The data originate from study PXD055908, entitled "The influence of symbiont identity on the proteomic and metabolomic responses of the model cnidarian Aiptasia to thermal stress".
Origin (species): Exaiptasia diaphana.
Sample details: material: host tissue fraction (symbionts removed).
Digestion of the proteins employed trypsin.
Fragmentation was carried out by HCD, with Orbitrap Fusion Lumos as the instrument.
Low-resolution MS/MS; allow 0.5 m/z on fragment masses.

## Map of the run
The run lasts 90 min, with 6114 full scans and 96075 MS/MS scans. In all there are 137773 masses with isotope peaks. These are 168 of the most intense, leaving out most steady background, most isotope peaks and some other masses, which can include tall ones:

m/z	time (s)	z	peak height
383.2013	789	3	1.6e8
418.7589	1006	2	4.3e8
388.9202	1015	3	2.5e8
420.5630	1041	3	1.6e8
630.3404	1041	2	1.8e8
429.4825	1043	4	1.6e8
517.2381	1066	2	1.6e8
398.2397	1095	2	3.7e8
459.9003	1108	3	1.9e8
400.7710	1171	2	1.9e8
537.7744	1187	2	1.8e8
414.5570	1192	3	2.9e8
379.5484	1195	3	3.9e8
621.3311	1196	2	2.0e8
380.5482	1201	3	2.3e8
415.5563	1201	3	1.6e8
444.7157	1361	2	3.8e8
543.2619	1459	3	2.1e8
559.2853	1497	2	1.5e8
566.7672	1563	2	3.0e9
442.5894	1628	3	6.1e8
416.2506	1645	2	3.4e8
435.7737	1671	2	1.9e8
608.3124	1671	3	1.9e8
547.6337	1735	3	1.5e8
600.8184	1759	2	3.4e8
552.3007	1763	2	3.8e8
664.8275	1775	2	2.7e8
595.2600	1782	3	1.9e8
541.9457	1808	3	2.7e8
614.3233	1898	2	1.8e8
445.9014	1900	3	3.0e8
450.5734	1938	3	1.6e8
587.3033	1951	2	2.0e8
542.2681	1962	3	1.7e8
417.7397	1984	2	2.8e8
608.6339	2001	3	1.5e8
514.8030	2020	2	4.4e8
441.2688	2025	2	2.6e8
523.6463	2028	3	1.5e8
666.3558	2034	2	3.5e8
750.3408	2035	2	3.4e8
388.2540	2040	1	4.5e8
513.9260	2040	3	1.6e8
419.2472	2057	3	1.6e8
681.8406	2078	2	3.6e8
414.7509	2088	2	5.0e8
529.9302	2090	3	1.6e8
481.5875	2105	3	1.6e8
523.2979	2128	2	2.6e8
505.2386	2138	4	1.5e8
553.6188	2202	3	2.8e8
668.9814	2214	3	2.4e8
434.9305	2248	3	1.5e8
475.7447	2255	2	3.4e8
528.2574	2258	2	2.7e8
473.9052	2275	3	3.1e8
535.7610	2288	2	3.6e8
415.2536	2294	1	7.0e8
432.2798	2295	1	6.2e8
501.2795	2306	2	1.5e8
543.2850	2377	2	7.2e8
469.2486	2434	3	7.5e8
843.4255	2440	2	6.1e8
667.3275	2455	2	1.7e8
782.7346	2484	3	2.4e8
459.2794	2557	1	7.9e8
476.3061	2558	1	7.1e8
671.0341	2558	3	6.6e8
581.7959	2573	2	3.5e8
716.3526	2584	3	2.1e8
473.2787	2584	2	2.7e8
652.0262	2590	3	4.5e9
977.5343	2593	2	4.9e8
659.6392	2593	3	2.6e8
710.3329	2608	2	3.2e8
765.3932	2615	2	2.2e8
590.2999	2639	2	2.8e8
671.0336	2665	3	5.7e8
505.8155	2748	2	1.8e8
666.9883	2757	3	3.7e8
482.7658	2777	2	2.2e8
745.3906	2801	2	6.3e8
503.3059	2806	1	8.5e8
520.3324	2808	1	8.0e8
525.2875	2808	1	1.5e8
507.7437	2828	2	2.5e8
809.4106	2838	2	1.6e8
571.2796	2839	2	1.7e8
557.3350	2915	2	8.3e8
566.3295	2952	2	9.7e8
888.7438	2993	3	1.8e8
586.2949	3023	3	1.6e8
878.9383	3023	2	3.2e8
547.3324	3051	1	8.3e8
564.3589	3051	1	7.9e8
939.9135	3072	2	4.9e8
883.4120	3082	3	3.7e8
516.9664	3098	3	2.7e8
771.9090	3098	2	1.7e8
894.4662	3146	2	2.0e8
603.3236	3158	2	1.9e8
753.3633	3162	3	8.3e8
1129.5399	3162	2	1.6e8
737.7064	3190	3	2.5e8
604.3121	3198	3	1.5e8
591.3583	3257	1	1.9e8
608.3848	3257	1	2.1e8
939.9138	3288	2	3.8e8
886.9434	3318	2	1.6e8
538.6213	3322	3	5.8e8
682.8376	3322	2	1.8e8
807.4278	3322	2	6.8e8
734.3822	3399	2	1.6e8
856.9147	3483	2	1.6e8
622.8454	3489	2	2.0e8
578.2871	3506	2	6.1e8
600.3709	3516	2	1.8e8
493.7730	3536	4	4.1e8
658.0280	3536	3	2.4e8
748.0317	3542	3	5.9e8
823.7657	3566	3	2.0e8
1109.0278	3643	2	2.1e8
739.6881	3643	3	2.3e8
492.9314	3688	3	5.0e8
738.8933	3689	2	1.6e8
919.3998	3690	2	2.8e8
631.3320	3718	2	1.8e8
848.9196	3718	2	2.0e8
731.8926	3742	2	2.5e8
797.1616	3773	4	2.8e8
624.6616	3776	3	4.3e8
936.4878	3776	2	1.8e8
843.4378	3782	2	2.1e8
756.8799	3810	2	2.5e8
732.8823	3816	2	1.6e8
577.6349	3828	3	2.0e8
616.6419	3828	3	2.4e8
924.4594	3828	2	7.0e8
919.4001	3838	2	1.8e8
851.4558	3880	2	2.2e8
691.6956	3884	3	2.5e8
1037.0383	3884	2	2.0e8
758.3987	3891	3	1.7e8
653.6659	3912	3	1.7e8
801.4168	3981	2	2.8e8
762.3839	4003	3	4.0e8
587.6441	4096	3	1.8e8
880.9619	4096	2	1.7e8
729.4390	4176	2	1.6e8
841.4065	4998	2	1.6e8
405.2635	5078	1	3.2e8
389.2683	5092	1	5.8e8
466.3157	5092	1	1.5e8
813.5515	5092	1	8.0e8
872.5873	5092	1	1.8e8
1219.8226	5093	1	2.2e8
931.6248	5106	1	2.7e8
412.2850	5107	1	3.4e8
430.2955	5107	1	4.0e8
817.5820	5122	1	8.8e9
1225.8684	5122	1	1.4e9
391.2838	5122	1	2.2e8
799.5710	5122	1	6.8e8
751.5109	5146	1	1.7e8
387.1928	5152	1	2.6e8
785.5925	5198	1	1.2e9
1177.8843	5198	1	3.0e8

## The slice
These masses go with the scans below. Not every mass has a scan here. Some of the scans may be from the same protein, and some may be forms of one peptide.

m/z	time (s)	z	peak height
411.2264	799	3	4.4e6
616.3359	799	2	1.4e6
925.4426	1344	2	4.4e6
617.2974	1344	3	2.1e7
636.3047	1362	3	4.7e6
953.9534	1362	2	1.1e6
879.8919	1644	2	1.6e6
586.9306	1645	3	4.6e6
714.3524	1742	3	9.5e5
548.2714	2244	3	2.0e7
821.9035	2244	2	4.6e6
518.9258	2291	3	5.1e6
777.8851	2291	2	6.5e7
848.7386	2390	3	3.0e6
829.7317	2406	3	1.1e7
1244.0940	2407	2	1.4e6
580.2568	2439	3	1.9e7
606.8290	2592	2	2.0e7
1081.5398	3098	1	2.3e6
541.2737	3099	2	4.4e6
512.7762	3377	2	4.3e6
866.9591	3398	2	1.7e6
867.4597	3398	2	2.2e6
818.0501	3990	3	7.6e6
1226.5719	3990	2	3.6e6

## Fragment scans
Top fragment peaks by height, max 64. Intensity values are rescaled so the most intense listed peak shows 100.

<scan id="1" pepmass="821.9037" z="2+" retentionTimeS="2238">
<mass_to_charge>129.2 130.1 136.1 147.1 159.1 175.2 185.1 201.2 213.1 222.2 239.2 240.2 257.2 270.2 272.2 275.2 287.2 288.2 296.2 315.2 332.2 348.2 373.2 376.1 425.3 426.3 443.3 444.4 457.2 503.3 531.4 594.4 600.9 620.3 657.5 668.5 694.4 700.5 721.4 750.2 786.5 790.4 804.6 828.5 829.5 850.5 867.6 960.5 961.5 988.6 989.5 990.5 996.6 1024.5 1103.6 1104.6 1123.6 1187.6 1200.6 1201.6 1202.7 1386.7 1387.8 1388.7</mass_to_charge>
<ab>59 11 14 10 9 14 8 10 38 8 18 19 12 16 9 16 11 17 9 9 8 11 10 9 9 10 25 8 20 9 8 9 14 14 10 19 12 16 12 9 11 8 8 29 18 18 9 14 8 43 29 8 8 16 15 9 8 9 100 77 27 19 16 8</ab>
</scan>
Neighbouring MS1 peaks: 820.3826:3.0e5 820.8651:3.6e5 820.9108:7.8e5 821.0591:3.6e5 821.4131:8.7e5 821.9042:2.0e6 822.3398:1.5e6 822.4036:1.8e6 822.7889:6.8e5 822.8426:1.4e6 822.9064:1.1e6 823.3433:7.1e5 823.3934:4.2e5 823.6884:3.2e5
Matched peaks: 175.2 (y1) | 288.2 (y2) | 531.4 (y4) | 828.5 (y7) | 988.6 (y8) | 1103.6 (y9) | 1200.6 (y10) | 600.9 (y10^2) | 1386.7 (y11) | 257.2 (b2) | 443.3 (b3) | 270.2 (y2-H2O) | 239.2 (b2-H2O) | 240.2 (b2-NH3) | 425.3 (b3-H2O) | 426.3 (b3-NH3) | 159.1 (imm W) | 444.4 (b3 iso1) | 829.5 (y7 iso1) | 989.5 (y8 iso1) | 1104.6 (y9 iso1) | 1201.6 (y10 iso1) | 1387.8 (y11 iso1)
Peptide matches:
* KQWPDC[Carbamidomethyl]PSINEIR | 0.99
Protein: Peptidase C1A papain C-terminal domain-containing protein (A0A913WWU2)

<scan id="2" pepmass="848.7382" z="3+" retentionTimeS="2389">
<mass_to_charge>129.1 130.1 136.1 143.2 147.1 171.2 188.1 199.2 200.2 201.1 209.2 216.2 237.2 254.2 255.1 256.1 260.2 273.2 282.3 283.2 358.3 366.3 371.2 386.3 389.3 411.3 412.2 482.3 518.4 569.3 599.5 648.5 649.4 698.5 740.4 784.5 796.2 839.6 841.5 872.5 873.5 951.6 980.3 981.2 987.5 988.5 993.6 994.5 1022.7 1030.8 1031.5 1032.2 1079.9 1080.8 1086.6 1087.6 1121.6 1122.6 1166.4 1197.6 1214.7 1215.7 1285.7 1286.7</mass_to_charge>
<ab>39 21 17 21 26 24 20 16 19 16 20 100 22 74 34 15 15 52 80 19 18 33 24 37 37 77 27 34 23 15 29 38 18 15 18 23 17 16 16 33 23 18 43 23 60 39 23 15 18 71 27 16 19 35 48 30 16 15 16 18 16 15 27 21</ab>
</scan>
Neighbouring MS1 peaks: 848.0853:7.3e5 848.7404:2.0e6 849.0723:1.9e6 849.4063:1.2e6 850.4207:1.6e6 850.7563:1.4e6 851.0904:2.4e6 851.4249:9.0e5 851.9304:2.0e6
Matched peaks: 147.1 (y1) | 260.2 (y2) | 648.5 (y5) | 993.6 (y8) | 1121.6 (y9) | 951.6 (y15^2) | 980.3 (y16^2) | 1030.8 (y17^2) | 1079.9 (y18^2) | 216.2 (b2) | 273.2 (b3) | 386.3 (b4) | 129.1 (y1-H2O) | 199.2 (b2-NH3) | 569.3 (b6-NH3) | 796.2 (b15-H2O^2) | 188.1 (a2) | 358.3 (a4) | 136.1 (imm Y) | 649.4 (y5 iso1) | 994.5 (y8 iso1)
Peptide matches:
* NTGLVTGGQWNTH[Carbamidomethyl]QGC[Carbamidomethyl]QPYQIK | 0.65
Protein: Peptidase C1A papain C-terminal domain-containing protein (A0A913WWU2), if the peptide is right

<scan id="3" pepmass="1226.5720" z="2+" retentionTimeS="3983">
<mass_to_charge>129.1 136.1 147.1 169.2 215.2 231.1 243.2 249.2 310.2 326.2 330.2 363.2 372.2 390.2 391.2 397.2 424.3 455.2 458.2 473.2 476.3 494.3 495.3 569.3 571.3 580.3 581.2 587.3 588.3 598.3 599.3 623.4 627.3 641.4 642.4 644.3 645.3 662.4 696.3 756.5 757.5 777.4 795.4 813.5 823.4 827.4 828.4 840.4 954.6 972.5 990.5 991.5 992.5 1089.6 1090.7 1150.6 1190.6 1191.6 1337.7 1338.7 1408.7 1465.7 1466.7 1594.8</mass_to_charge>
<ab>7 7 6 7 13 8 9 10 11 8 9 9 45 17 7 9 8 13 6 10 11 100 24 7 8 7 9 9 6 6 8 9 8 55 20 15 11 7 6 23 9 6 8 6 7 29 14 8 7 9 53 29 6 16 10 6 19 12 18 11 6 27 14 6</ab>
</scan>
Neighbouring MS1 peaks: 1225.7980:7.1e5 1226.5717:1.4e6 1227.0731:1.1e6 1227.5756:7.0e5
Matched peaks: 147.1 (y1) | 310.2 (y2) | 397.2 (y3) | 494.3 (y4) | 641.4 (y5) | 756.5 (y6) | 827.4 (y7) | 990.5 (y8) | 1089.6 (y9) | 1190.6 (y10) | 1337.7 (y11) | 1408.7 (y12) | 1465.7 (y13) | 1594.8 (y14) | 243.2 (b2) | 390.2 (b3) | 662.4 (b6) | 129.1 (y1-H2O) | 476.3 (y4-H2O) | 623.4 (y5-H2O) | 372.2 (b3-H2O) | 473.2 (b4-H2O) | 587.3 (b5-H2O) | 644.3 (b6-H2O) | 840.4 (b8-H2O) | 215.2 (a2) | 972.5 (y8-H2O or y18-H2O^2) | 136.1 (imm Y) | 495.3 (y4 iso1) | 642.4 (y5 iso1) | 757.5 (y6 iso1) | 828.4 (y7 iso1) | 991.5 (y8 iso1) | 1090.7 (y9 iso1) | 1191.6 (y10 iso1) | 1338.7 (y11 iso1) | 1466.7 (y13 iso1)
Peptide matches:
* EIM[Oxidation]TNGPVEGAFTVYADFPSYK | 0.99
Protein: Peptidase C1A papain C-terminal domain-containing protein (A0A913WWU2)

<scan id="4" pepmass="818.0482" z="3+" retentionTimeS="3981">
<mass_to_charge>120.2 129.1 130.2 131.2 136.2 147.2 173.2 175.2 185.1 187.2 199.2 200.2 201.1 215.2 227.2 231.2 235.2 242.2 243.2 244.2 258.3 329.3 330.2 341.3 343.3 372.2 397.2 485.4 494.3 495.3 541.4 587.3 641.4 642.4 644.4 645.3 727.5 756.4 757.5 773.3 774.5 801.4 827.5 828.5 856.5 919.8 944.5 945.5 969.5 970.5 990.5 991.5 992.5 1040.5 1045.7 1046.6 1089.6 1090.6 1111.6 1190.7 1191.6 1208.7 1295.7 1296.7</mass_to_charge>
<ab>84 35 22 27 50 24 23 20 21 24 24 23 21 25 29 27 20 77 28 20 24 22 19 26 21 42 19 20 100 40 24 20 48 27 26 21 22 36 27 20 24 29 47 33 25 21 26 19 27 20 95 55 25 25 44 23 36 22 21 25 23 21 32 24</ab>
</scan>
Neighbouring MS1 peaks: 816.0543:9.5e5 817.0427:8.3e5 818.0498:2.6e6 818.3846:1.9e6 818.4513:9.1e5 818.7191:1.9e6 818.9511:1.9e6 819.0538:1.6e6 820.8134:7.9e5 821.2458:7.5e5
Same neutral mass as scan 3, in a different charge state and at about the same time. Recurring here: scan 3's y3, y4, y5, y6, y7, y8, y9 and y10.
Matched peaks: 147.2 (y1) | 397.2 (y3) | 199.2 (y3^2) | 494.3 (y4) | 641.4 (y5) | 756.4 (y6) | 827.5 (y7) | 990.5 (y8) | 1089.6 (y9) | 1190.7 (y10) | 129.1 (y1-H2O) | 372.2 (b3-H2O) | 587.3 (b5-H2O) | 969.5 (b9-H2O) | 215.2 (a2) | 120.2 (imm F) | 136.2 (imm Y) | 495.3 (y4 iso1) | 642.4 (y5 iso1) | 991.5 (y8 iso1) | 1090.6 (y9 iso1) | 1191.6 (y10 iso1)
Peptide matches:
* EIM[Oxidation]TNGPVEGAFTVYADFPSYK | 0.90
Protein: Peptidase C1A papain C-terminal domain-containing protein (A0A913WWU2)

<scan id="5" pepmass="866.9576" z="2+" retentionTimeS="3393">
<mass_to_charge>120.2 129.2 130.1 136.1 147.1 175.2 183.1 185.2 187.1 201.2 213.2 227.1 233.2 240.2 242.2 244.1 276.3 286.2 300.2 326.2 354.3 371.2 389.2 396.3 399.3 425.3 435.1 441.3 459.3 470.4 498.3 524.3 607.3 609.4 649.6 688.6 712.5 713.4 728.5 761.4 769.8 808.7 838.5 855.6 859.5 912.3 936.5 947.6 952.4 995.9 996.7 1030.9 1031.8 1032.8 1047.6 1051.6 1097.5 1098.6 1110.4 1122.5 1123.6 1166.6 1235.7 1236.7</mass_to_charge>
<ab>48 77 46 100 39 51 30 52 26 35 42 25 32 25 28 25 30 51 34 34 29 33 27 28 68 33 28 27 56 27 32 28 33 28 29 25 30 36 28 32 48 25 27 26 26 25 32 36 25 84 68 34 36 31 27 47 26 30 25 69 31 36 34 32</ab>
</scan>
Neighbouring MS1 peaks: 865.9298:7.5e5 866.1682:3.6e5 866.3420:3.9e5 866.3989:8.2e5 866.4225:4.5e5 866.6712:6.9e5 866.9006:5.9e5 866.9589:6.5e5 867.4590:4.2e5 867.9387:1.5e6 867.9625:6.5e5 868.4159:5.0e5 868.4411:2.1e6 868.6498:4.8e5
Matched peaks: 147.1 (y1) | 607.3 (y5) | 936.5 (y9) | 1051.6 (y10) | 1122.5 (y11) | 1235.7 (y12) | 213.2 (b2) | 399.3 (b4) | 498.3 (b5) | 129.2 (y1-H2O) | 276.3 (y2-H2O) | 609.4 (y12-H2O^2) | 808.7 (y16-H2O^2) | 185.2 (a2) | 242.2 (a3) | 470.4 (a5) | 120.2 (imm F) | 1123.6 (y11 iso1) | 1236.7 (y12 iso1)
Peptide matches:
* VLGEVIADNGGTEIAFK | 0.98
Protein: Endothelin-converting enzyme 1 (A0A913XEG4)

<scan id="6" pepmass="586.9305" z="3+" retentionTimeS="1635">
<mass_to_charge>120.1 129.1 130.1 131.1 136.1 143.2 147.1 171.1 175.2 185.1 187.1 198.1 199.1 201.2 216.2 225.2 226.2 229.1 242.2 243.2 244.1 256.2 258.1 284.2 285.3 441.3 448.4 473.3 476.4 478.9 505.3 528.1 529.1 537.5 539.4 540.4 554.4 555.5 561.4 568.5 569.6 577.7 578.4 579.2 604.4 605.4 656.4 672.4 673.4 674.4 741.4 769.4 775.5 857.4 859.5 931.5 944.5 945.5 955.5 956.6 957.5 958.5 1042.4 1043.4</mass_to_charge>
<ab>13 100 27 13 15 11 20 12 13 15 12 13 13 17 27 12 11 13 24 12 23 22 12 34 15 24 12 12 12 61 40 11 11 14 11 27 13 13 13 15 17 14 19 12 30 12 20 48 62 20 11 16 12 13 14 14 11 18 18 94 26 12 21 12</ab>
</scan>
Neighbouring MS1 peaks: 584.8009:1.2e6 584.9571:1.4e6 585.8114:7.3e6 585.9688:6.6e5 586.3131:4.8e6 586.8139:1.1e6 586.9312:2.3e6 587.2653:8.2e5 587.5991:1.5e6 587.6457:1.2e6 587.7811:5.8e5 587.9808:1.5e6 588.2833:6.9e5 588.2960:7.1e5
Matched peaks: 147.1 (y1) | 244.1 (y2) | 448.4 (y4) | 505.3 (y5) | 604.4 (y6) | 769.4 (b7) | 1042.4 (b10) | 578.4 (b11^2) | 129.1 (y1-H2O) | 656.4 (b6 or b13^2) | 605.4 (y6 iso1) | 1043.4 (b10 iso1)
Peptide matches:
* GHDEC[Carbamidomethyl]GIESGIVGGM[Oxidation]PK | 0.99
Protein: Peptidase C1A papain C-terminal domain-containing protein (A0A913WWU2)

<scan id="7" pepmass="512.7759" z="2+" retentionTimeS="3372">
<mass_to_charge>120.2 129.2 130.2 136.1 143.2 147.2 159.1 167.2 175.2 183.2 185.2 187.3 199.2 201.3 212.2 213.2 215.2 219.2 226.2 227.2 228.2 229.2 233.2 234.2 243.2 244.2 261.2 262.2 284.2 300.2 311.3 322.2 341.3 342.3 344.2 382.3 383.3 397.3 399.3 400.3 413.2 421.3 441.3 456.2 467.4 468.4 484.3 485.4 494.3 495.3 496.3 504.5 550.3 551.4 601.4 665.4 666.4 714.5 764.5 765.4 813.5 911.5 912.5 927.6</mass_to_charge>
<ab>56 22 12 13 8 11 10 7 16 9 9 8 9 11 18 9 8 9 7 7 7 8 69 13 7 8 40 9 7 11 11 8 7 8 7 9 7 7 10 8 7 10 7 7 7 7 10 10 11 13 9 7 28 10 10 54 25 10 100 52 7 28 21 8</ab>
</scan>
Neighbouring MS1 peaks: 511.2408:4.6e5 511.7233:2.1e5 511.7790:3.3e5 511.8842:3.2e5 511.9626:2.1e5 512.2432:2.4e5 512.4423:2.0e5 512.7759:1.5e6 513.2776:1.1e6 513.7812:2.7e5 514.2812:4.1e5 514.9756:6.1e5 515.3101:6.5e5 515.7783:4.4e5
Matched peaks: 175.2 (y1) | 322.2 (y2) | 421.3 (y3) | 550.3 (y4) | 665.4 (y5) | 764.5 (y6) | 911.5 (y7) | 456.2 (y7^2) | 261.2 (b2) | 243.2 (b2-H2O) | 342.3 (b3-H2O) | 233.2 (a2) | 120.2 (imm F) | 551.4 (y4 iso1) | 666.4 (y5 iso1) | 765.4 (y6 iso1) | 912.5 (y7 iso1)
Peptide matches:
* LFVDEVFR | 0.99
Protein: Endothelin-converting enzyme 1 (A0A913XEG4)

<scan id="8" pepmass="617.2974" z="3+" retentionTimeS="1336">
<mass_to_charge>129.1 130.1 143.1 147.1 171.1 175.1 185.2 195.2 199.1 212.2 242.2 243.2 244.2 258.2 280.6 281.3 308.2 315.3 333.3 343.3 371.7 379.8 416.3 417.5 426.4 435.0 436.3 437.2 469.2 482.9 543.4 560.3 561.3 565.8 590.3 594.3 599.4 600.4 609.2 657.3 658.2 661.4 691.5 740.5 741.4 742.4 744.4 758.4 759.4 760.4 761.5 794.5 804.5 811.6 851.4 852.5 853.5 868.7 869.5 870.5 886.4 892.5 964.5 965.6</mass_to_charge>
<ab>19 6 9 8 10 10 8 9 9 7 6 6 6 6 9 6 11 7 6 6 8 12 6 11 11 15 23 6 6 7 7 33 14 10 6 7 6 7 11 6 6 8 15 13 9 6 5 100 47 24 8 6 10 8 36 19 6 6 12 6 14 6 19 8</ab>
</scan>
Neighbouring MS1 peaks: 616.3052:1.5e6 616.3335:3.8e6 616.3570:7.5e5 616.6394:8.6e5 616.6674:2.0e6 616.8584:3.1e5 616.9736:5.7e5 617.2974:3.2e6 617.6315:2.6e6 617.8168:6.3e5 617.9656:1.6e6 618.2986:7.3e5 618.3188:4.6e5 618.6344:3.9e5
Matched peaks: 175.1 (y1) | 560.3 (y4) | 280.6 (y4^2) | 661.4 (y5) | 758.4 (y6) | 379.8 (y6^2) | 886.4 (y7) | 195.2 (b2) | 308.2 (b3) | 436.3 (b4) | 794.5 (b7) | 851.4 (b8) | 426.4 (b8^2) | 964.5 (b9) | 482.9 (b9^2) | 543.4 (y4-NH3) | 869.5 (y7-NH3) | 417.5 (b8-H2O^2) | 437.2 (b4 iso1) | 561.3 (y4 iso1) | 759.4 (y6 iso1) | 852.5 (b8 iso1) | 870.5 (y7-NH3 iso1) | 965.6 (b9 iso1)
Peptide matches:
* GHLQPC[Carbamidomethyl]TGIQPTPQC[Carbamidomethyl]R | 0.99
Protein: Peptidase C1A papain C-terminal domain-containing protein (A0A913WWU2)

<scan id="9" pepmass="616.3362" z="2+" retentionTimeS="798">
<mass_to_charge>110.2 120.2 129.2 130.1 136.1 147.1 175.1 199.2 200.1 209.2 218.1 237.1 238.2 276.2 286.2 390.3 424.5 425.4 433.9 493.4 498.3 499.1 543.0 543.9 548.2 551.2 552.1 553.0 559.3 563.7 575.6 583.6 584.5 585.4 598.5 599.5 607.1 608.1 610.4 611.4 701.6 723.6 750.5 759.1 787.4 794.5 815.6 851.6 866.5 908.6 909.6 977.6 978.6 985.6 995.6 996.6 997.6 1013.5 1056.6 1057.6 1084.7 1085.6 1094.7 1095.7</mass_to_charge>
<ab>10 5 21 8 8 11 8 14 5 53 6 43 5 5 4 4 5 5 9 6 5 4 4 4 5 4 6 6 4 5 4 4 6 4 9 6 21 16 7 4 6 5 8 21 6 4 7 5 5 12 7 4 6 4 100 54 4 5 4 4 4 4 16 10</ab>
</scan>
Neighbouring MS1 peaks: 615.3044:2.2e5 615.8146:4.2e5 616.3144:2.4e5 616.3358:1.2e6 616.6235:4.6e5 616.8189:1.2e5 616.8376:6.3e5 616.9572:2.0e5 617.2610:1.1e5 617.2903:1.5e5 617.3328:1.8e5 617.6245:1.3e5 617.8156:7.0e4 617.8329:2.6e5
Matched peaks: 175.1 (y1) | 610.4 (y6) | 723.6 (y7) | 794.5 (y8) | 851.6 (y9) | 908.6 (y10) | 995.6 (y11) | 498.3 (y11^2) | 1094.7 (y12) | 237.1 (b2) | 1057.6 (b12) | 977.6 (y11-H2O) | 978.6 (y11-NH3) | 209.2 (a2) | 607.1 (parent-H2O^2) | 611.4 (y6 iso1) | 909.6 (y10 iso1) | 996.6 (y11 iso1) | 1095.7 (y12 iso1)
Peptide matches:
* HVSGGALGGHAIR | 0.99
Protein: Peptidase C1A papain C-terminal domain-containing protein (A0A913WWU2)

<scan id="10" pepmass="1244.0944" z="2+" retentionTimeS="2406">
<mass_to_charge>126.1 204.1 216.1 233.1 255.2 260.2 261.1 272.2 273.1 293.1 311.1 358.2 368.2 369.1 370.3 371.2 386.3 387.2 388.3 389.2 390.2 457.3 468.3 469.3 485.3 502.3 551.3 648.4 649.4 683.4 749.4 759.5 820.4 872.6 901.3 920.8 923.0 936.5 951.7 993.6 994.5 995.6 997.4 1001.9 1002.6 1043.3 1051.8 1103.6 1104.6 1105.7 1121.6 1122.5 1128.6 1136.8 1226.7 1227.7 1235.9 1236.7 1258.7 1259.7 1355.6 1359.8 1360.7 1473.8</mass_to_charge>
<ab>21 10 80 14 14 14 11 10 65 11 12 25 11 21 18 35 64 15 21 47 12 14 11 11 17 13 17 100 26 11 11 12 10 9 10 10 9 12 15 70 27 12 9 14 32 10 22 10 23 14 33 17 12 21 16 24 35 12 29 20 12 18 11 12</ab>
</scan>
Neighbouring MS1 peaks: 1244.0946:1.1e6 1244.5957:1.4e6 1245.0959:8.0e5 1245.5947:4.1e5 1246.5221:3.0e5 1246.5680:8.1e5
Matched peaks: 260.2 (y2) | 388.3 (y3) | 551.3 (y4) | 648.4 (y5) | 936.5 (y7) | 993.6 (y8) | 1121.6 (y9) | 1258.7 (y10) | 1359.8 (y11) | 1473.8 (y12) | 923.0 (y15^2) | 951.7 (y16^2) | 1051.8 (y18^2) | 1136.8 (y20^2) | 216.1 (b2) | 273.1 (b3) | 386.3 (b4) | 485.3 (b5) | 1128.6 (b11) | 759.5 (y6-NH3) | 1103.6 (y9-H2O) | 1104.6 (y9-NH3) | 255.2 (b3-H2O) | 368.2 (b4-H2O) | 468.3 (b5-NH3) | 683.4 (b8-NH3) | 997.4 (b10-NH3) | 358.2 (a4) | 457.3 (a5) | 387.2 (b4 iso1) | 649.4 (y5 iso1) | 994.5 (y8 iso1) | 1105.7 (y9-NH3 iso1) | 1122.5 (y9 iso1) | 1259.7 (y10 iso1) | 1360.7 (y11 iso1)
Peptide matches:
* NTGLVTGGQWNTHQGC[Carbamidomethyl]QPYQIK | 0.99
Protein: Peptidase C1A papain C-terminal domain-containing protein (A0A913WWU2)

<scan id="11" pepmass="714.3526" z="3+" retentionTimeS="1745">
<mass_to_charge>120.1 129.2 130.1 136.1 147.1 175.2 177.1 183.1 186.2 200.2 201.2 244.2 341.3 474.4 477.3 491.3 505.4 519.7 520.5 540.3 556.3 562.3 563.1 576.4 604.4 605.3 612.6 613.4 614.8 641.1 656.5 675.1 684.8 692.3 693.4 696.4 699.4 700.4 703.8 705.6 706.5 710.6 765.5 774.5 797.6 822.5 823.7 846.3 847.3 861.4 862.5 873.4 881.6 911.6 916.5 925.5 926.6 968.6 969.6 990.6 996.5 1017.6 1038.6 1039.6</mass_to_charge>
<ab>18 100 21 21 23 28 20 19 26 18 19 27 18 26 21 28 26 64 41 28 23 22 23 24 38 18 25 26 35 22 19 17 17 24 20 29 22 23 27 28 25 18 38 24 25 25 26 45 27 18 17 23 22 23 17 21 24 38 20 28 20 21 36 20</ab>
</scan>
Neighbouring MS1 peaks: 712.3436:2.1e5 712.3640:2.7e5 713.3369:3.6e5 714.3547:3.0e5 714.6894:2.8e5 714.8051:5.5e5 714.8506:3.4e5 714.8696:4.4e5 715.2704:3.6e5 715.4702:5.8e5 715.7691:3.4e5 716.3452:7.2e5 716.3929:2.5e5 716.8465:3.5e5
Relative to scan 6, the neutral mass is about 382.27 Da heavier. Recurring here: scan 6's y1, y2, y5 and y6.
Matched peaks: 147.1 (y1) | 244.2 (y2) | 505.4 (y5) | 604.4 (y6) | 774.5 (y8) | 861.4 (y9) | 990.6 (y10) | 491.3 (b8^2) | 1038.6 (b9) | 519.7 (b9^2) | 576.4 (b10^2) | 641.1 (b11^2) | 129.2 (y1-H2O) | 700.4 (y7-NH3) | 605.3 (y6 iso1) | 1039.6 (b9 iso1)
Peptide matches:
* ILRGHDEC[Carbamidomethyl]GIESGIVGGM[Oxidation]PK | 0.98
Protein: Peptidase C1A papain C-terminal domain-containing protein (A0A913WWU2)

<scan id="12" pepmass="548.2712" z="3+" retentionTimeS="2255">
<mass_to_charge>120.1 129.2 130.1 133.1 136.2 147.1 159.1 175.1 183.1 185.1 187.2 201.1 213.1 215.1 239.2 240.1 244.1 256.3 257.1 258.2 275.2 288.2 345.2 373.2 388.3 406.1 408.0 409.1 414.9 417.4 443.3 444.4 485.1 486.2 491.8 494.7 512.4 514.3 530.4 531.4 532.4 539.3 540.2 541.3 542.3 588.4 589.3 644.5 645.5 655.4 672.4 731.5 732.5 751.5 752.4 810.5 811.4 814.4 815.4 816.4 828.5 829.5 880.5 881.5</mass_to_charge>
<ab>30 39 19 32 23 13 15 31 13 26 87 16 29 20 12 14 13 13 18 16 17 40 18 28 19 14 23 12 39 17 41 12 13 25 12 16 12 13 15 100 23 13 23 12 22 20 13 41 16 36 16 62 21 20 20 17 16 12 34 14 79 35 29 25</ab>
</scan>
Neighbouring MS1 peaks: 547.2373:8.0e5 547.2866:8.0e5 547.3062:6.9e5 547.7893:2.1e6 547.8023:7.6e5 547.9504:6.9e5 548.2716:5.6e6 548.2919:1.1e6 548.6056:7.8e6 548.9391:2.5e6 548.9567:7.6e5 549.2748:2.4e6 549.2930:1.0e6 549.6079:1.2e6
The same neutral mass as scan 1, in a different charge state and at about the same time. The peaks in common include that scan's b3, y1, y2, y4 and y7.
Matched peaks: 175.1 (y1) | 288.2 (y2) | 417.4 (y3) | 531.4 (y4) | 644.5 (y5) | 731.5 (y6) | 828.5 (y7) | 414.9 (y7^2) | 129.2 (b2^2) | 443.3 (b3) | 655.4 (b5) | 815.4 (b6) | 514.3 (y4-NH3) | 239.2 (b2-H2O) | 512.4 (a4) | 159.1 (imm W) | 444.4 (b3 iso1) | 532.4 (y4 iso1) | 645.5 (y5 iso1) | 732.5 (y6 iso1) | 816.4 (b6 iso1) | 829.5 (y7 iso1)
Peptide matches:
* KQWPDC[Carbamidomethyl]PSINEIR | 0.99
Protein: Peptidase C1A papain C-terminal domain-containing protein (A0A913WWU2)

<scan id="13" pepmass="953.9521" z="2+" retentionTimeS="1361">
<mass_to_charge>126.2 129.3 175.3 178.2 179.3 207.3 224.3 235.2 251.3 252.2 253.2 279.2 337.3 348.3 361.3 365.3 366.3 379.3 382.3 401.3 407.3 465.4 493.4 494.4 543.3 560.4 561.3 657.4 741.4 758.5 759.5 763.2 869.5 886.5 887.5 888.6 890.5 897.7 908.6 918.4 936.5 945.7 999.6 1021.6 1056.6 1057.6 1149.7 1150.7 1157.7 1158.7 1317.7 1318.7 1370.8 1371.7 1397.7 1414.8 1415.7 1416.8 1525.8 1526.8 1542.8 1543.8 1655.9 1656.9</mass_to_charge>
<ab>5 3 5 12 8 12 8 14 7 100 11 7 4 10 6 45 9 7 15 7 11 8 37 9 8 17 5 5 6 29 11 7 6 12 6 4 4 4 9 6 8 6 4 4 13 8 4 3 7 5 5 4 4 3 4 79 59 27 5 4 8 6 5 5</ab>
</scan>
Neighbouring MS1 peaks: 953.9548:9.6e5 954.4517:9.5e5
Against scan 8, the neutral mass is about 57.02 Da heavier. Recurring here: that scan's y1, y4, y6 and y7. Moved by the same mass: that scan's b2 to 252.2, b3 to 365.3, b4 to 493.4, b8 to 908.6, b9 to 1021.6.
Matched peaks: 175.3 (y1) | 560.4 (y4) | 758.5 (y6) | 886.5 (y7) | 999.6 (y8) | 1056.6 (y9) | 1157.7 (y10) | 1317.7 (y11) | 1414.8 (y12) | 1542.8 (y13) | 1655.9 (y14) | 252.2 (b2) | 365.3 (b3) | 493.4 (b4) | 908.6 (b8) | 1021.6 (b9) | 1149.7 (b10) | 543.3 (y4-NH3) | 741.4 (y6-NH3) | 869.5 (y7-NH3) | 1397.7 (y12-NH3) | 1525.8 (y13-NH3) | 235.2 (b2-NH3) | 348.3 (b3-NH3) | 890.5 (b8-H2O) | 224.3 (a2) | 337.3 (a3) | 465.4 (a4) | 366.3 (b3 iso1) | 494.4 (b4 iso1) | 561.3 (y4 iso1) | 759.5 (y6 iso1) | 887.5 (y7 iso1) | 1057.6 (y9 iso1) | 1150.7 (b10 iso1) | 1158.7 (y10 iso1) | 1318.7 (y11 iso1) | 1415.7 (y12 iso1) | 1526.8 (y13-NH3 iso1) | 1543.8 (y13 iso1) | 1656.9 (y14 iso1)
Peptide matches:
* [Carbamidomethyl]-GHLQPC[Carbamidomethyl]TGIQPTPQC[Carbamidomethyl]R | 0.55
* GH[Carbamidomethyl]LQPC[Carbamidomethyl]TGIQPTPQC[Carbamidomethyl]R | 0.15
Protein: Peptidase C1A papain C-terminal domain-containing protein (A0A913WWU2), if the peptide is right

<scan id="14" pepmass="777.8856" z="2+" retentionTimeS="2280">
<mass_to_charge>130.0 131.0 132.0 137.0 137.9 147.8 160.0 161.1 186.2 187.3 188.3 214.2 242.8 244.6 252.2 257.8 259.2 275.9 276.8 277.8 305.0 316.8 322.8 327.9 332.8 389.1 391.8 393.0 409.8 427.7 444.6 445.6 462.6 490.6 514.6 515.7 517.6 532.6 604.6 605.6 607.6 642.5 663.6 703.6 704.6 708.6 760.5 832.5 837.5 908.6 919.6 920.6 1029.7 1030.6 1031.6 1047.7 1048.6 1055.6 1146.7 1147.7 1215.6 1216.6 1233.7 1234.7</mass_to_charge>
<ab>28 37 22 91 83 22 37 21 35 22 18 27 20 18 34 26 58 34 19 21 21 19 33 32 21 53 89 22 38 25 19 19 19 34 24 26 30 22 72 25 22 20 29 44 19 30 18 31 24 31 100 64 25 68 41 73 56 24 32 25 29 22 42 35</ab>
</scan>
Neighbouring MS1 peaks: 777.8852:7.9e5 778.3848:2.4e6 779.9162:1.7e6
Matched peaks: 604.6 (y5) | 703.6 (y6) | 832.5 (y7) | 919.6 (y8) | 1047.7 (y9) | 1146.7 (y10) | 1233.7 (y11) | 1029.7 (y9-H2O) | 605.6 (y5 iso1) | 704.6 (y6 iso1) | 920.6 (y8 iso1) | 1048.6 (y9 iso1) | 1147.7 (y10 iso1) | 1234.7 (y11 iso1)
Peptide matches:
* SAYSVQSEVSEIQK | 0.99
Protein: Peptidase C1A papain C-terminal domain-containing protein (A0A913WWU2)

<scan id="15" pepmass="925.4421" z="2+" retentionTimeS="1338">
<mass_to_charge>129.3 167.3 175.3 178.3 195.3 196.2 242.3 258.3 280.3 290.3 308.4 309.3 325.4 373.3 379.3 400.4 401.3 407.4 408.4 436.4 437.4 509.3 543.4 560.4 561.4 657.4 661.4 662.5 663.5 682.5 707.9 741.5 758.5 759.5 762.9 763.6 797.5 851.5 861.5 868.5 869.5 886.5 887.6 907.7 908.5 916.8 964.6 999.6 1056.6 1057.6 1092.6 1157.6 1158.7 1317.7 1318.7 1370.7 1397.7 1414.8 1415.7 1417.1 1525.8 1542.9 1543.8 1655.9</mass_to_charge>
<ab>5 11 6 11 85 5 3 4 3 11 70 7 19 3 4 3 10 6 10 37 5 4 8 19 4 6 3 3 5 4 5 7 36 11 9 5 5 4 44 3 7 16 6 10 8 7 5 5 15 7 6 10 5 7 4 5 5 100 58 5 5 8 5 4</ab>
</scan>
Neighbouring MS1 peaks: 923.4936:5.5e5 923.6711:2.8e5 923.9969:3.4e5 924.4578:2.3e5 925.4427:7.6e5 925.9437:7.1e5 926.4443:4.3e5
Same neutral mass as scan 8, at another charge and at about the same time. Recurring here: that scan's b4, b8, b9, y1, y4, y5, y6 and y7.
Matched peaks: 175.3 (y1) | 560.4 (y4) | 661.4 (y5) | 758.5 (y6) | 886.5 (y7) | 999.6 (y8) | 1056.6 (y9) | 1157.6 (y10) | 1317.7 (y11) | 1414.8 (y12) | 707.9 (y12^2) | 1542.9 (y13) | 1655.9 (y14) | 195.3 (b2) | 308.4 (b3) | 436.4 (b4) | 851.5 (b8) | 964.6 (b9) | 1092.6 (b10) | 543.4 (y4-NH3) | 741.5 (y6-NH3) | 868.5 (y7-H2O) | 869.5 (y7-NH3) | 1397.7 (y12-NH3) | 1525.8 (y13-NH3) | 762.9 (y13-H2O^2) | 178.3 (b2-NH3) | 290.3 (b3-H2O) | 1370.7 (b13-NH3) | 167.3 (a2) | 280.3 (a3) | 408.4 (a4) | 437.4 (b4 iso1) | 561.4 (y4 iso1) | 759.5 (y6 iso1) | 887.6 (y7 iso1) | 1057.6 (y9 iso1) | 1158.7 (y10 iso1) | 1318.7 (y11 iso1) | 1415.7 (y12 iso1) | 1543.8 (y13 iso1)
Peptide matches:
* GHLQPC[Carbamidomethyl]TGIQPTPQC[Carbamidomethyl]R | 0.99
Protein: Peptidase C1A papain C-terminal domain-containing protein (A0A913WWU2)

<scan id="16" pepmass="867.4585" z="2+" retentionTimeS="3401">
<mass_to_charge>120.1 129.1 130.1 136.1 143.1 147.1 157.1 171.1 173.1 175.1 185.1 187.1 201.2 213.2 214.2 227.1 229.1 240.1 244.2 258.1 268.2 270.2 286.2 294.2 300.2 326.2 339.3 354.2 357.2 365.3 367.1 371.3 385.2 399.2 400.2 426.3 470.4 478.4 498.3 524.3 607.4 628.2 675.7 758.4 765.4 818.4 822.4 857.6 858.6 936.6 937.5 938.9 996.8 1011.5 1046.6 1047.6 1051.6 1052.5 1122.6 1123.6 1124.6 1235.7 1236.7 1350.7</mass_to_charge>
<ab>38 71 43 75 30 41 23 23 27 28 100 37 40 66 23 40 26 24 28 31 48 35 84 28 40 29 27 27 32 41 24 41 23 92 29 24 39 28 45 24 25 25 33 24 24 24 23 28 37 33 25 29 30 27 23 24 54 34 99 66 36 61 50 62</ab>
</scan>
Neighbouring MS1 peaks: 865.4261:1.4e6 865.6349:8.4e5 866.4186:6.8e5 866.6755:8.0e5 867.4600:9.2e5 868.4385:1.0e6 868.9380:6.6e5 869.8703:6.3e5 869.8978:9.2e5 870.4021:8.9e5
Matched peaks: 147.1 (y1) | 294.2 (y2) | 365.3 (y3) | 478.4 (y4) | 607.4 (y5) | 765.4 (y7) | 822.4 (y8) | 936.6 (y9) | 1051.6 (y10) | 1122.6 (y11) | 1235.7 (y12) | 213.2 (b2) | 270.2 (b3) | 399.2 (b4) | 498.3 (b5) | 129.1 (y1-H2O) | 1350.7 (b14-H2O) | 185.1 (a2) | 371.3 (a4) | 120.1 (imm F) | 400.2 (b4 iso1) | 937.5 (y9 iso1) | 1052.5 (y10 iso1) | 1123.6 (y11 iso1) | 1236.7 (y12 iso1)
Peptide matches:
* VLGEVIADNGGTEIAFK via the M+1 peak | 0.98
Protein: Endothelin-converting enzyme 1 (A0A913XEG4)

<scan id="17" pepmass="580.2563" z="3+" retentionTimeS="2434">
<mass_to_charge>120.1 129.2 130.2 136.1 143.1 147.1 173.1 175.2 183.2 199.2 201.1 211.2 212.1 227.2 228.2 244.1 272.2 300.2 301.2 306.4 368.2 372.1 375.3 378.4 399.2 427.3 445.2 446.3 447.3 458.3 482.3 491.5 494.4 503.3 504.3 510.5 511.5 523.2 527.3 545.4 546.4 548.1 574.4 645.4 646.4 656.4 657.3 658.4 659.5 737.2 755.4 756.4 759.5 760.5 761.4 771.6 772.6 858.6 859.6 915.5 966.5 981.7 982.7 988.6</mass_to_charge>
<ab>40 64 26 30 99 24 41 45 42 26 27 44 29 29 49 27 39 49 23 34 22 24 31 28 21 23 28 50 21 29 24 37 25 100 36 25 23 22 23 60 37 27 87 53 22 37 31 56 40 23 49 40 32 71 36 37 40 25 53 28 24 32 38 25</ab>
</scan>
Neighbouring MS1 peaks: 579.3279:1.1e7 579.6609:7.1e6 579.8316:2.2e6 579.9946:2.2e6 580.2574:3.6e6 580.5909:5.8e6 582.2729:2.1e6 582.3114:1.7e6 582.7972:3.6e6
Matched peaks: 175.2 (y1) | 446.3 (y4) | 545.4 (y5) | 658.4 (y6) | 129.2 (b2) | 244.1 (b3) | 375.3 (b4) | 368.2 (b7^2) | 527.3 (y5-H2O) | 574.4 (parent-H2O^3)
Peptide matches:
* AGDMIC[Carbamidomethyl]SEC[Carbamidomethyl]GLVVGDR | 0.95
Protein: Transcription initiation factor IIB (A0A913XHC0)

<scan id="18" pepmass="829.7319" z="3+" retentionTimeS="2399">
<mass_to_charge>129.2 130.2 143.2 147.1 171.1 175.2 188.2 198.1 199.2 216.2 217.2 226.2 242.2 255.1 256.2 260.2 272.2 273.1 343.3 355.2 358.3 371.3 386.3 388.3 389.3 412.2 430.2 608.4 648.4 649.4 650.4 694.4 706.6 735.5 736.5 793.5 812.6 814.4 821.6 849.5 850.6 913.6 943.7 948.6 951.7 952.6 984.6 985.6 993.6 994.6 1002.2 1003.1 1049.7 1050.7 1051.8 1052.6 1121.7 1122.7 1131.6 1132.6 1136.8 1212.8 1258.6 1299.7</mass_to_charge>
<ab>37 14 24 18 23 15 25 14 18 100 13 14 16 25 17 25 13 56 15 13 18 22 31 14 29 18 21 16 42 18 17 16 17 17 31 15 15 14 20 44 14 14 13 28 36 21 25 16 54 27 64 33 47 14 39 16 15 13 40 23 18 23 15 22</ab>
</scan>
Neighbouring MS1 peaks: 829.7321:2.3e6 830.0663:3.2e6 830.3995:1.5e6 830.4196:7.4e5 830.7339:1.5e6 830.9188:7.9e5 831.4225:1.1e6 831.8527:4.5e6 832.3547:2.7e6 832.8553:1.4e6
The same neutral mass as scan 10, in a different charge state and at about the same time. The peaks in common include that scan's y3, y5, y8, y9, y10, y16^2, y18^2 and y20^2.
Matched peaks: 147.1 (y1) | 260.2 (y2) | 388.3 (y3) | 648.4 (y5) | 993.6 (y8) | 1121.7 (y9) | 1258.6 (y10) | 951.7 (y16^2) | 1002.2 (y17^2) | 1051.8 (y18^2) | 1136.8 (y20^2) | 216.2 (b2) | 273.1 (b3) | 386.3 (b4) | 129.2 (y1-H2O) | 242.2 (y2-H2O) | 371.3 (y3-NH3) | 821.6 (y13-H2O^2) | 198.1 (b2-H2O) | 199.2 (b2-NH3) | 255.1 (b3-H2O) | 188.2 (a2) | 358.3 (a4) | 649.4 (y5 iso1) | 994.6 (y8 iso1) | 1122.7 (y9 iso1)
Peptide matches:
* NTGLVTGGQWNTHQGC[Carbamidomethyl]QPYQIK | 0.99
Protein: Peptidase C1A papain C-terminal domain-containing protein (A0A913WWU2)

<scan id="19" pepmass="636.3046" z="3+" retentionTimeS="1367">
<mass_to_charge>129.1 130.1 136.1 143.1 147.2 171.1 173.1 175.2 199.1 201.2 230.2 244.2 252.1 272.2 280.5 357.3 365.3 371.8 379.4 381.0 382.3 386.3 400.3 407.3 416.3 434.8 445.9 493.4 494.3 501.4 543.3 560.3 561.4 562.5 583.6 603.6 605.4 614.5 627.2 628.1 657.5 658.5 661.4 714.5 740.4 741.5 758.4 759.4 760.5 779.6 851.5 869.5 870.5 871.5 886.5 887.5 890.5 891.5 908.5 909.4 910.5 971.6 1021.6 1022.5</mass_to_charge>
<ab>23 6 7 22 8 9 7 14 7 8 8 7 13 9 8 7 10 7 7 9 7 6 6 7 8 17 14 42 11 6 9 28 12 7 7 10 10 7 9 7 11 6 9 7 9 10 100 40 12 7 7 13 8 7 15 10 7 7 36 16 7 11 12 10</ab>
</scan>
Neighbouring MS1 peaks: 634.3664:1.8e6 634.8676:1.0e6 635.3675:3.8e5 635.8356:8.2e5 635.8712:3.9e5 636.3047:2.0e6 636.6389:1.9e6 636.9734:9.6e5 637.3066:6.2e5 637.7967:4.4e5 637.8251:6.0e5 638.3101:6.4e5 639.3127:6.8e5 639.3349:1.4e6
Matched peaks: 175.2 (y1) | 560.3 (y4) | 661.4 (y5) | 758.4 (y6) | 886.5 (y7) | 252.1 (b2) | 365.3 (b3) | 493.4 (b4) | 851.5 (b7) | 908.5 (b8) | 1021.6 (b9) | 543.3 (y4-NH3) | 740.4 (y6-H2O) | 741.5 (y6-NH3) | 869.5 (y7-NH3) | 890.5 (b8-H2O) | 445.9 (b8-H2O^2) | 494.3 (b4 iso1) | 561.4 (y4 iso1) | 759.4 (y6 iso1) | 870.5 (y7-NH3 iso1) | 887.5 (y7 iso1) | 909.4 (b8 iso1) | 1022.5 (b9 iso1)
Peptide matches:
* [Carbamidomethyl]-GHLQPC[Carbamidomethyl]TGIQPTPQC[Carbamidomethyl]R | 0.45
* GH[Carbamidomethyl]LQPC[Carbamidomethyl]TGIQPTPQC[Carbamidomethyl]R | 0.30
Protein: Peptidase C1A papain C-terminal domain-containing protein (A0A913WWU2), if the peptide is right

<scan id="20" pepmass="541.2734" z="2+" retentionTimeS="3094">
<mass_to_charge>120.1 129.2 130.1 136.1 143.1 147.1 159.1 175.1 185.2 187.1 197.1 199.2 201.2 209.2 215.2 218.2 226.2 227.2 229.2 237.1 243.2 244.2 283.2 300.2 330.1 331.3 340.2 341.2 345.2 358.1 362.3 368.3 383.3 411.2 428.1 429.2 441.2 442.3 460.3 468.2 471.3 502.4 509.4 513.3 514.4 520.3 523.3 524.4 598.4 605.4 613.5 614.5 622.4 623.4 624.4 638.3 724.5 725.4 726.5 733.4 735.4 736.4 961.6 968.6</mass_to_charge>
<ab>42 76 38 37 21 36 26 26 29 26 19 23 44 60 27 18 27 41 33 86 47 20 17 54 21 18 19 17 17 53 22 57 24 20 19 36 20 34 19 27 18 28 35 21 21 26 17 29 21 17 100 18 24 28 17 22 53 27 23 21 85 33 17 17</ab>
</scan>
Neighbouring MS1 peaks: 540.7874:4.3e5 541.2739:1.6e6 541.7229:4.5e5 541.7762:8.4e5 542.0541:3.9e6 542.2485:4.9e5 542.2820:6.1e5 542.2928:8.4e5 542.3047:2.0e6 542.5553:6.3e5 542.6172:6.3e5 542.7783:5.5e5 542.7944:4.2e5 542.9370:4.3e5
Matched peaks: 147.1 (y1) | 218.2 (y2) | 460.3 (y4) | 623.4 (y5) | 724.5 (y6) | 358.1 (b3) | 622.4 (b5) | 129.2 (y1-H2O) | 227.2 (b2-H2O) | 340.2 (b3-H2O) | 441.2 (b4-H2O) | 733.4 (b6-H2O) | 330.1 (a3) | 136.1 (imm Y) | 725.4 (y6 iso1)
Peptide matches:
* [Acetyl]-SDLTYELAK | 0.99
Protein: Endothelin-converting enzyme 1 (A0A913XEG4)

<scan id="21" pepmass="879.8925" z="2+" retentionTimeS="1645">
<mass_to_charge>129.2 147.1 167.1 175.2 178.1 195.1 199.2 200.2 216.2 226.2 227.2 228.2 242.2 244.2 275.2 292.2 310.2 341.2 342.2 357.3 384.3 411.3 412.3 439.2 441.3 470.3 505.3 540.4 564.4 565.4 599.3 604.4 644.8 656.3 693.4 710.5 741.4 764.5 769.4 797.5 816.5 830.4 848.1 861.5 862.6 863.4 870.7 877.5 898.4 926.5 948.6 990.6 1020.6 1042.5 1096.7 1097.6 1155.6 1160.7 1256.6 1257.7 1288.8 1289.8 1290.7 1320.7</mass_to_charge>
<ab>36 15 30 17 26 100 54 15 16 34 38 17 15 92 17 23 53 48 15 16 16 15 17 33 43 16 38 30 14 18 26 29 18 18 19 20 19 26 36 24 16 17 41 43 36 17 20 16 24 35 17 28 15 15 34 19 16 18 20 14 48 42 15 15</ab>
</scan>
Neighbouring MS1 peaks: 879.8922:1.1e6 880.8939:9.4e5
Same neutral mass as scan 6, at another charge and at about the same time. The peaks in common include that scan's b7, b10, y1, y2, y5 and y6.
Matched peaks: 147.1 (y1) | 244.2 (y2) | 505.3 (y5) | 604.4 (y6) | 861.5 (y9) | 990.6 (y10) | 1160.7 (y12) | 1320.7 (y13) | 195.1 (b2) | 310.2 (b3) | 439.2 (b4) | 599.3 (b5) | 656.3 (b6) | 769.4 (b7) | 898.4 (b8) | 1042.5 (b10) | 1155.6 (b11) | 129.2 (y1-H2O) | 226.2 (y2-H2O) | 227.2 (y2-NH3) | 292.2 (b3-H2O) | 167.1 (a2) | 411.3 (a4) | 741.4 (a7)
Peptide matches:
* GHDEC[Carbamidomethyl]GIESGIVGGM[Oxidation]PK | 0.99
Protein: Peptidase C1A papain C-terminal domain-containing protein (A0A913WWU2)

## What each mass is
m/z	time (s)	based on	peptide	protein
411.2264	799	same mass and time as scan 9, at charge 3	HVSGGALGGHAIR	Peptidase C1A papain C-terminal domain-containing protein (A0A913WWU2)
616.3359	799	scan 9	HVSGGALGGHAIR	Peptidase C1A papain C-terminal domain-containing protein (A0A913WWU2)
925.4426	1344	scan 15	GHLQPC[Carbamidomethyl]TGIQPTPQC[Carbamidomethyl]R	Peptidase C1A papain C-terminal domain-containing protein (A0A913WWU2)
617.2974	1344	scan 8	GHLQPC[Carbamidomethyl]TGIQPTPQC[Carbamidomethyl]R	Peptidase C1A papain C-terminal domain-containing protein (A0A913WWU2)
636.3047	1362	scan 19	[Carbamidomethyl]-GHLQPC[Carbamidomethyl]TGIQPTPQC[Carbamidomethyl]R (only a guess)	Peptidase C1A papain C-terminal domain-containing protein (A0A913WWU2), if the peptide is right
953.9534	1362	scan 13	[Carbamidomethyl]-GHLQPC[Carbamidomethyl]TGIQPTPQC[Carbamidomethyl]R (uncertain)	Peptidase C1A papain C-terminal domain-containing protein (A0A913WWU2), if the peptide is right
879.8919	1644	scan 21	GHDEC[Carbamidomethyl]GIESGIVGGM[Oxidation]PK	Peptidase C1A papain C-terminal domain-containing protein (A0A913WWU2)
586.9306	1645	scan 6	GHDEC[Carbamidomethyl]GIESGIVGGM[Oxidation]PK	Peptidase C1A papain C-terminal domain-containing protein (A0A913WWU2)
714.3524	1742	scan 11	ILRGHDEC[Carbamidomethyl]GIESGIVGGM[Oxidation]PK	Peptidase C1A papain C-terminal domain-containing protein (A0A913WWU2)
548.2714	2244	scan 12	KQWPDC[Carbamidomethyl]PSINEIR	Peptidase C1A papain C-terminal domain-containing protein (A0A913WWU2)
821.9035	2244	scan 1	KQWPDC[Carbamidomethyl]PSINEIR	Peptidase C1A papain C-terminal domain-containing protein (A0A913WWU2)
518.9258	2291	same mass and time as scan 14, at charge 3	SAYSVQSEVSEIQK	Peptidase C1A papain C-terminal domain-containing protein (A0A913WWU2)
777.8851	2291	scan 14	SAYSVQSEVSEIQK	Peptidase C1A papain C-terminal domain-containing protein (A0A913WWU2)
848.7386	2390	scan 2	NTGLVTGGQWNTH[Carbamidomethyl]QGC[Carbamidomethyl]QPYQIK (uncertain)	Peptidase C1A papain C-terminal domain-containing protein (A0A913WWU2), if the peptide is right
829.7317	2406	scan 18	NTGLVTGGQWNTHQGC[Carbamidomethyl]QPYQIK	Peptidase C1A papain C-terminal domain-containing protein (A0A913WWU2)
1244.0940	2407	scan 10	NTGLVTGGQWNTHQGC[Carbamidomethyl]QPYQIK	Peptidase C1A papain C-terminal domain-containing protein (A0A913WWU2)
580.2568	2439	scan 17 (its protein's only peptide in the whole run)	AGDMIC[Carbamidomethyl]SEC[Carbamidomethyl]GLVVGDR	Transcription initiation factor IIB (A0A913XHC0) (rests on one peptide)
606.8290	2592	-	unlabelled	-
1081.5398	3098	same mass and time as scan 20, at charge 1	[Acetyl]-SDLTYELAK	Endothelin-converting enzyme 1 (A0A913XEG4)
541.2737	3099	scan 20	[Acetyl]-SDLTYELAK	Endothelin-converting enzyme 1 (A0A913XEG4)
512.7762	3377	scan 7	LFVDEVFR	Endothelin-converting enzyme 1 (A0A913XEG4)
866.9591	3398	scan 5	VLGEVIADNGGTEIAFK	Endothelin-converting enzyme 1 (A0A913XEG4)
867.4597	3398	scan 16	VLGEVIADNGGTEIAFK via the M+1 peak	Endothelin-converting enzyme 1 (A0A913XEG4)
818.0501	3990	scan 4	EIM[Oxidation]TNGPVEGAFTVYADFPSYK	Peptidase C1A papain C-terminal domain-containing protein (A0A913WWU2)
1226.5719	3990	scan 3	EIM[Oxidation]TNGPVEGAFTVYADFPSYK	Peptidase C1A papain C-terminal domain-containing protein (A0A913WWU2)

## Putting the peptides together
- Scans 1, 3, 4, 6, 8, 9, 10, 11, 12, 14, 15, 18 and 21: 8 peptides of Peptidase C1A papain C-terminal domain-containing protein (A0A913WWU2). These scans cover residues 90-102, 165-186, 194-209, 229-264, 270-282 and 313-332 of its 334 residues. Scans 2, 13 and 19 may belong here too.
- Scans 5, 7, 16 and 20: 3 peptides of Endothelin-converting enzyme 1 (A0A913XEG4). These scans cover residues 2-10, 434-441 and 648-664 of its 753 residues.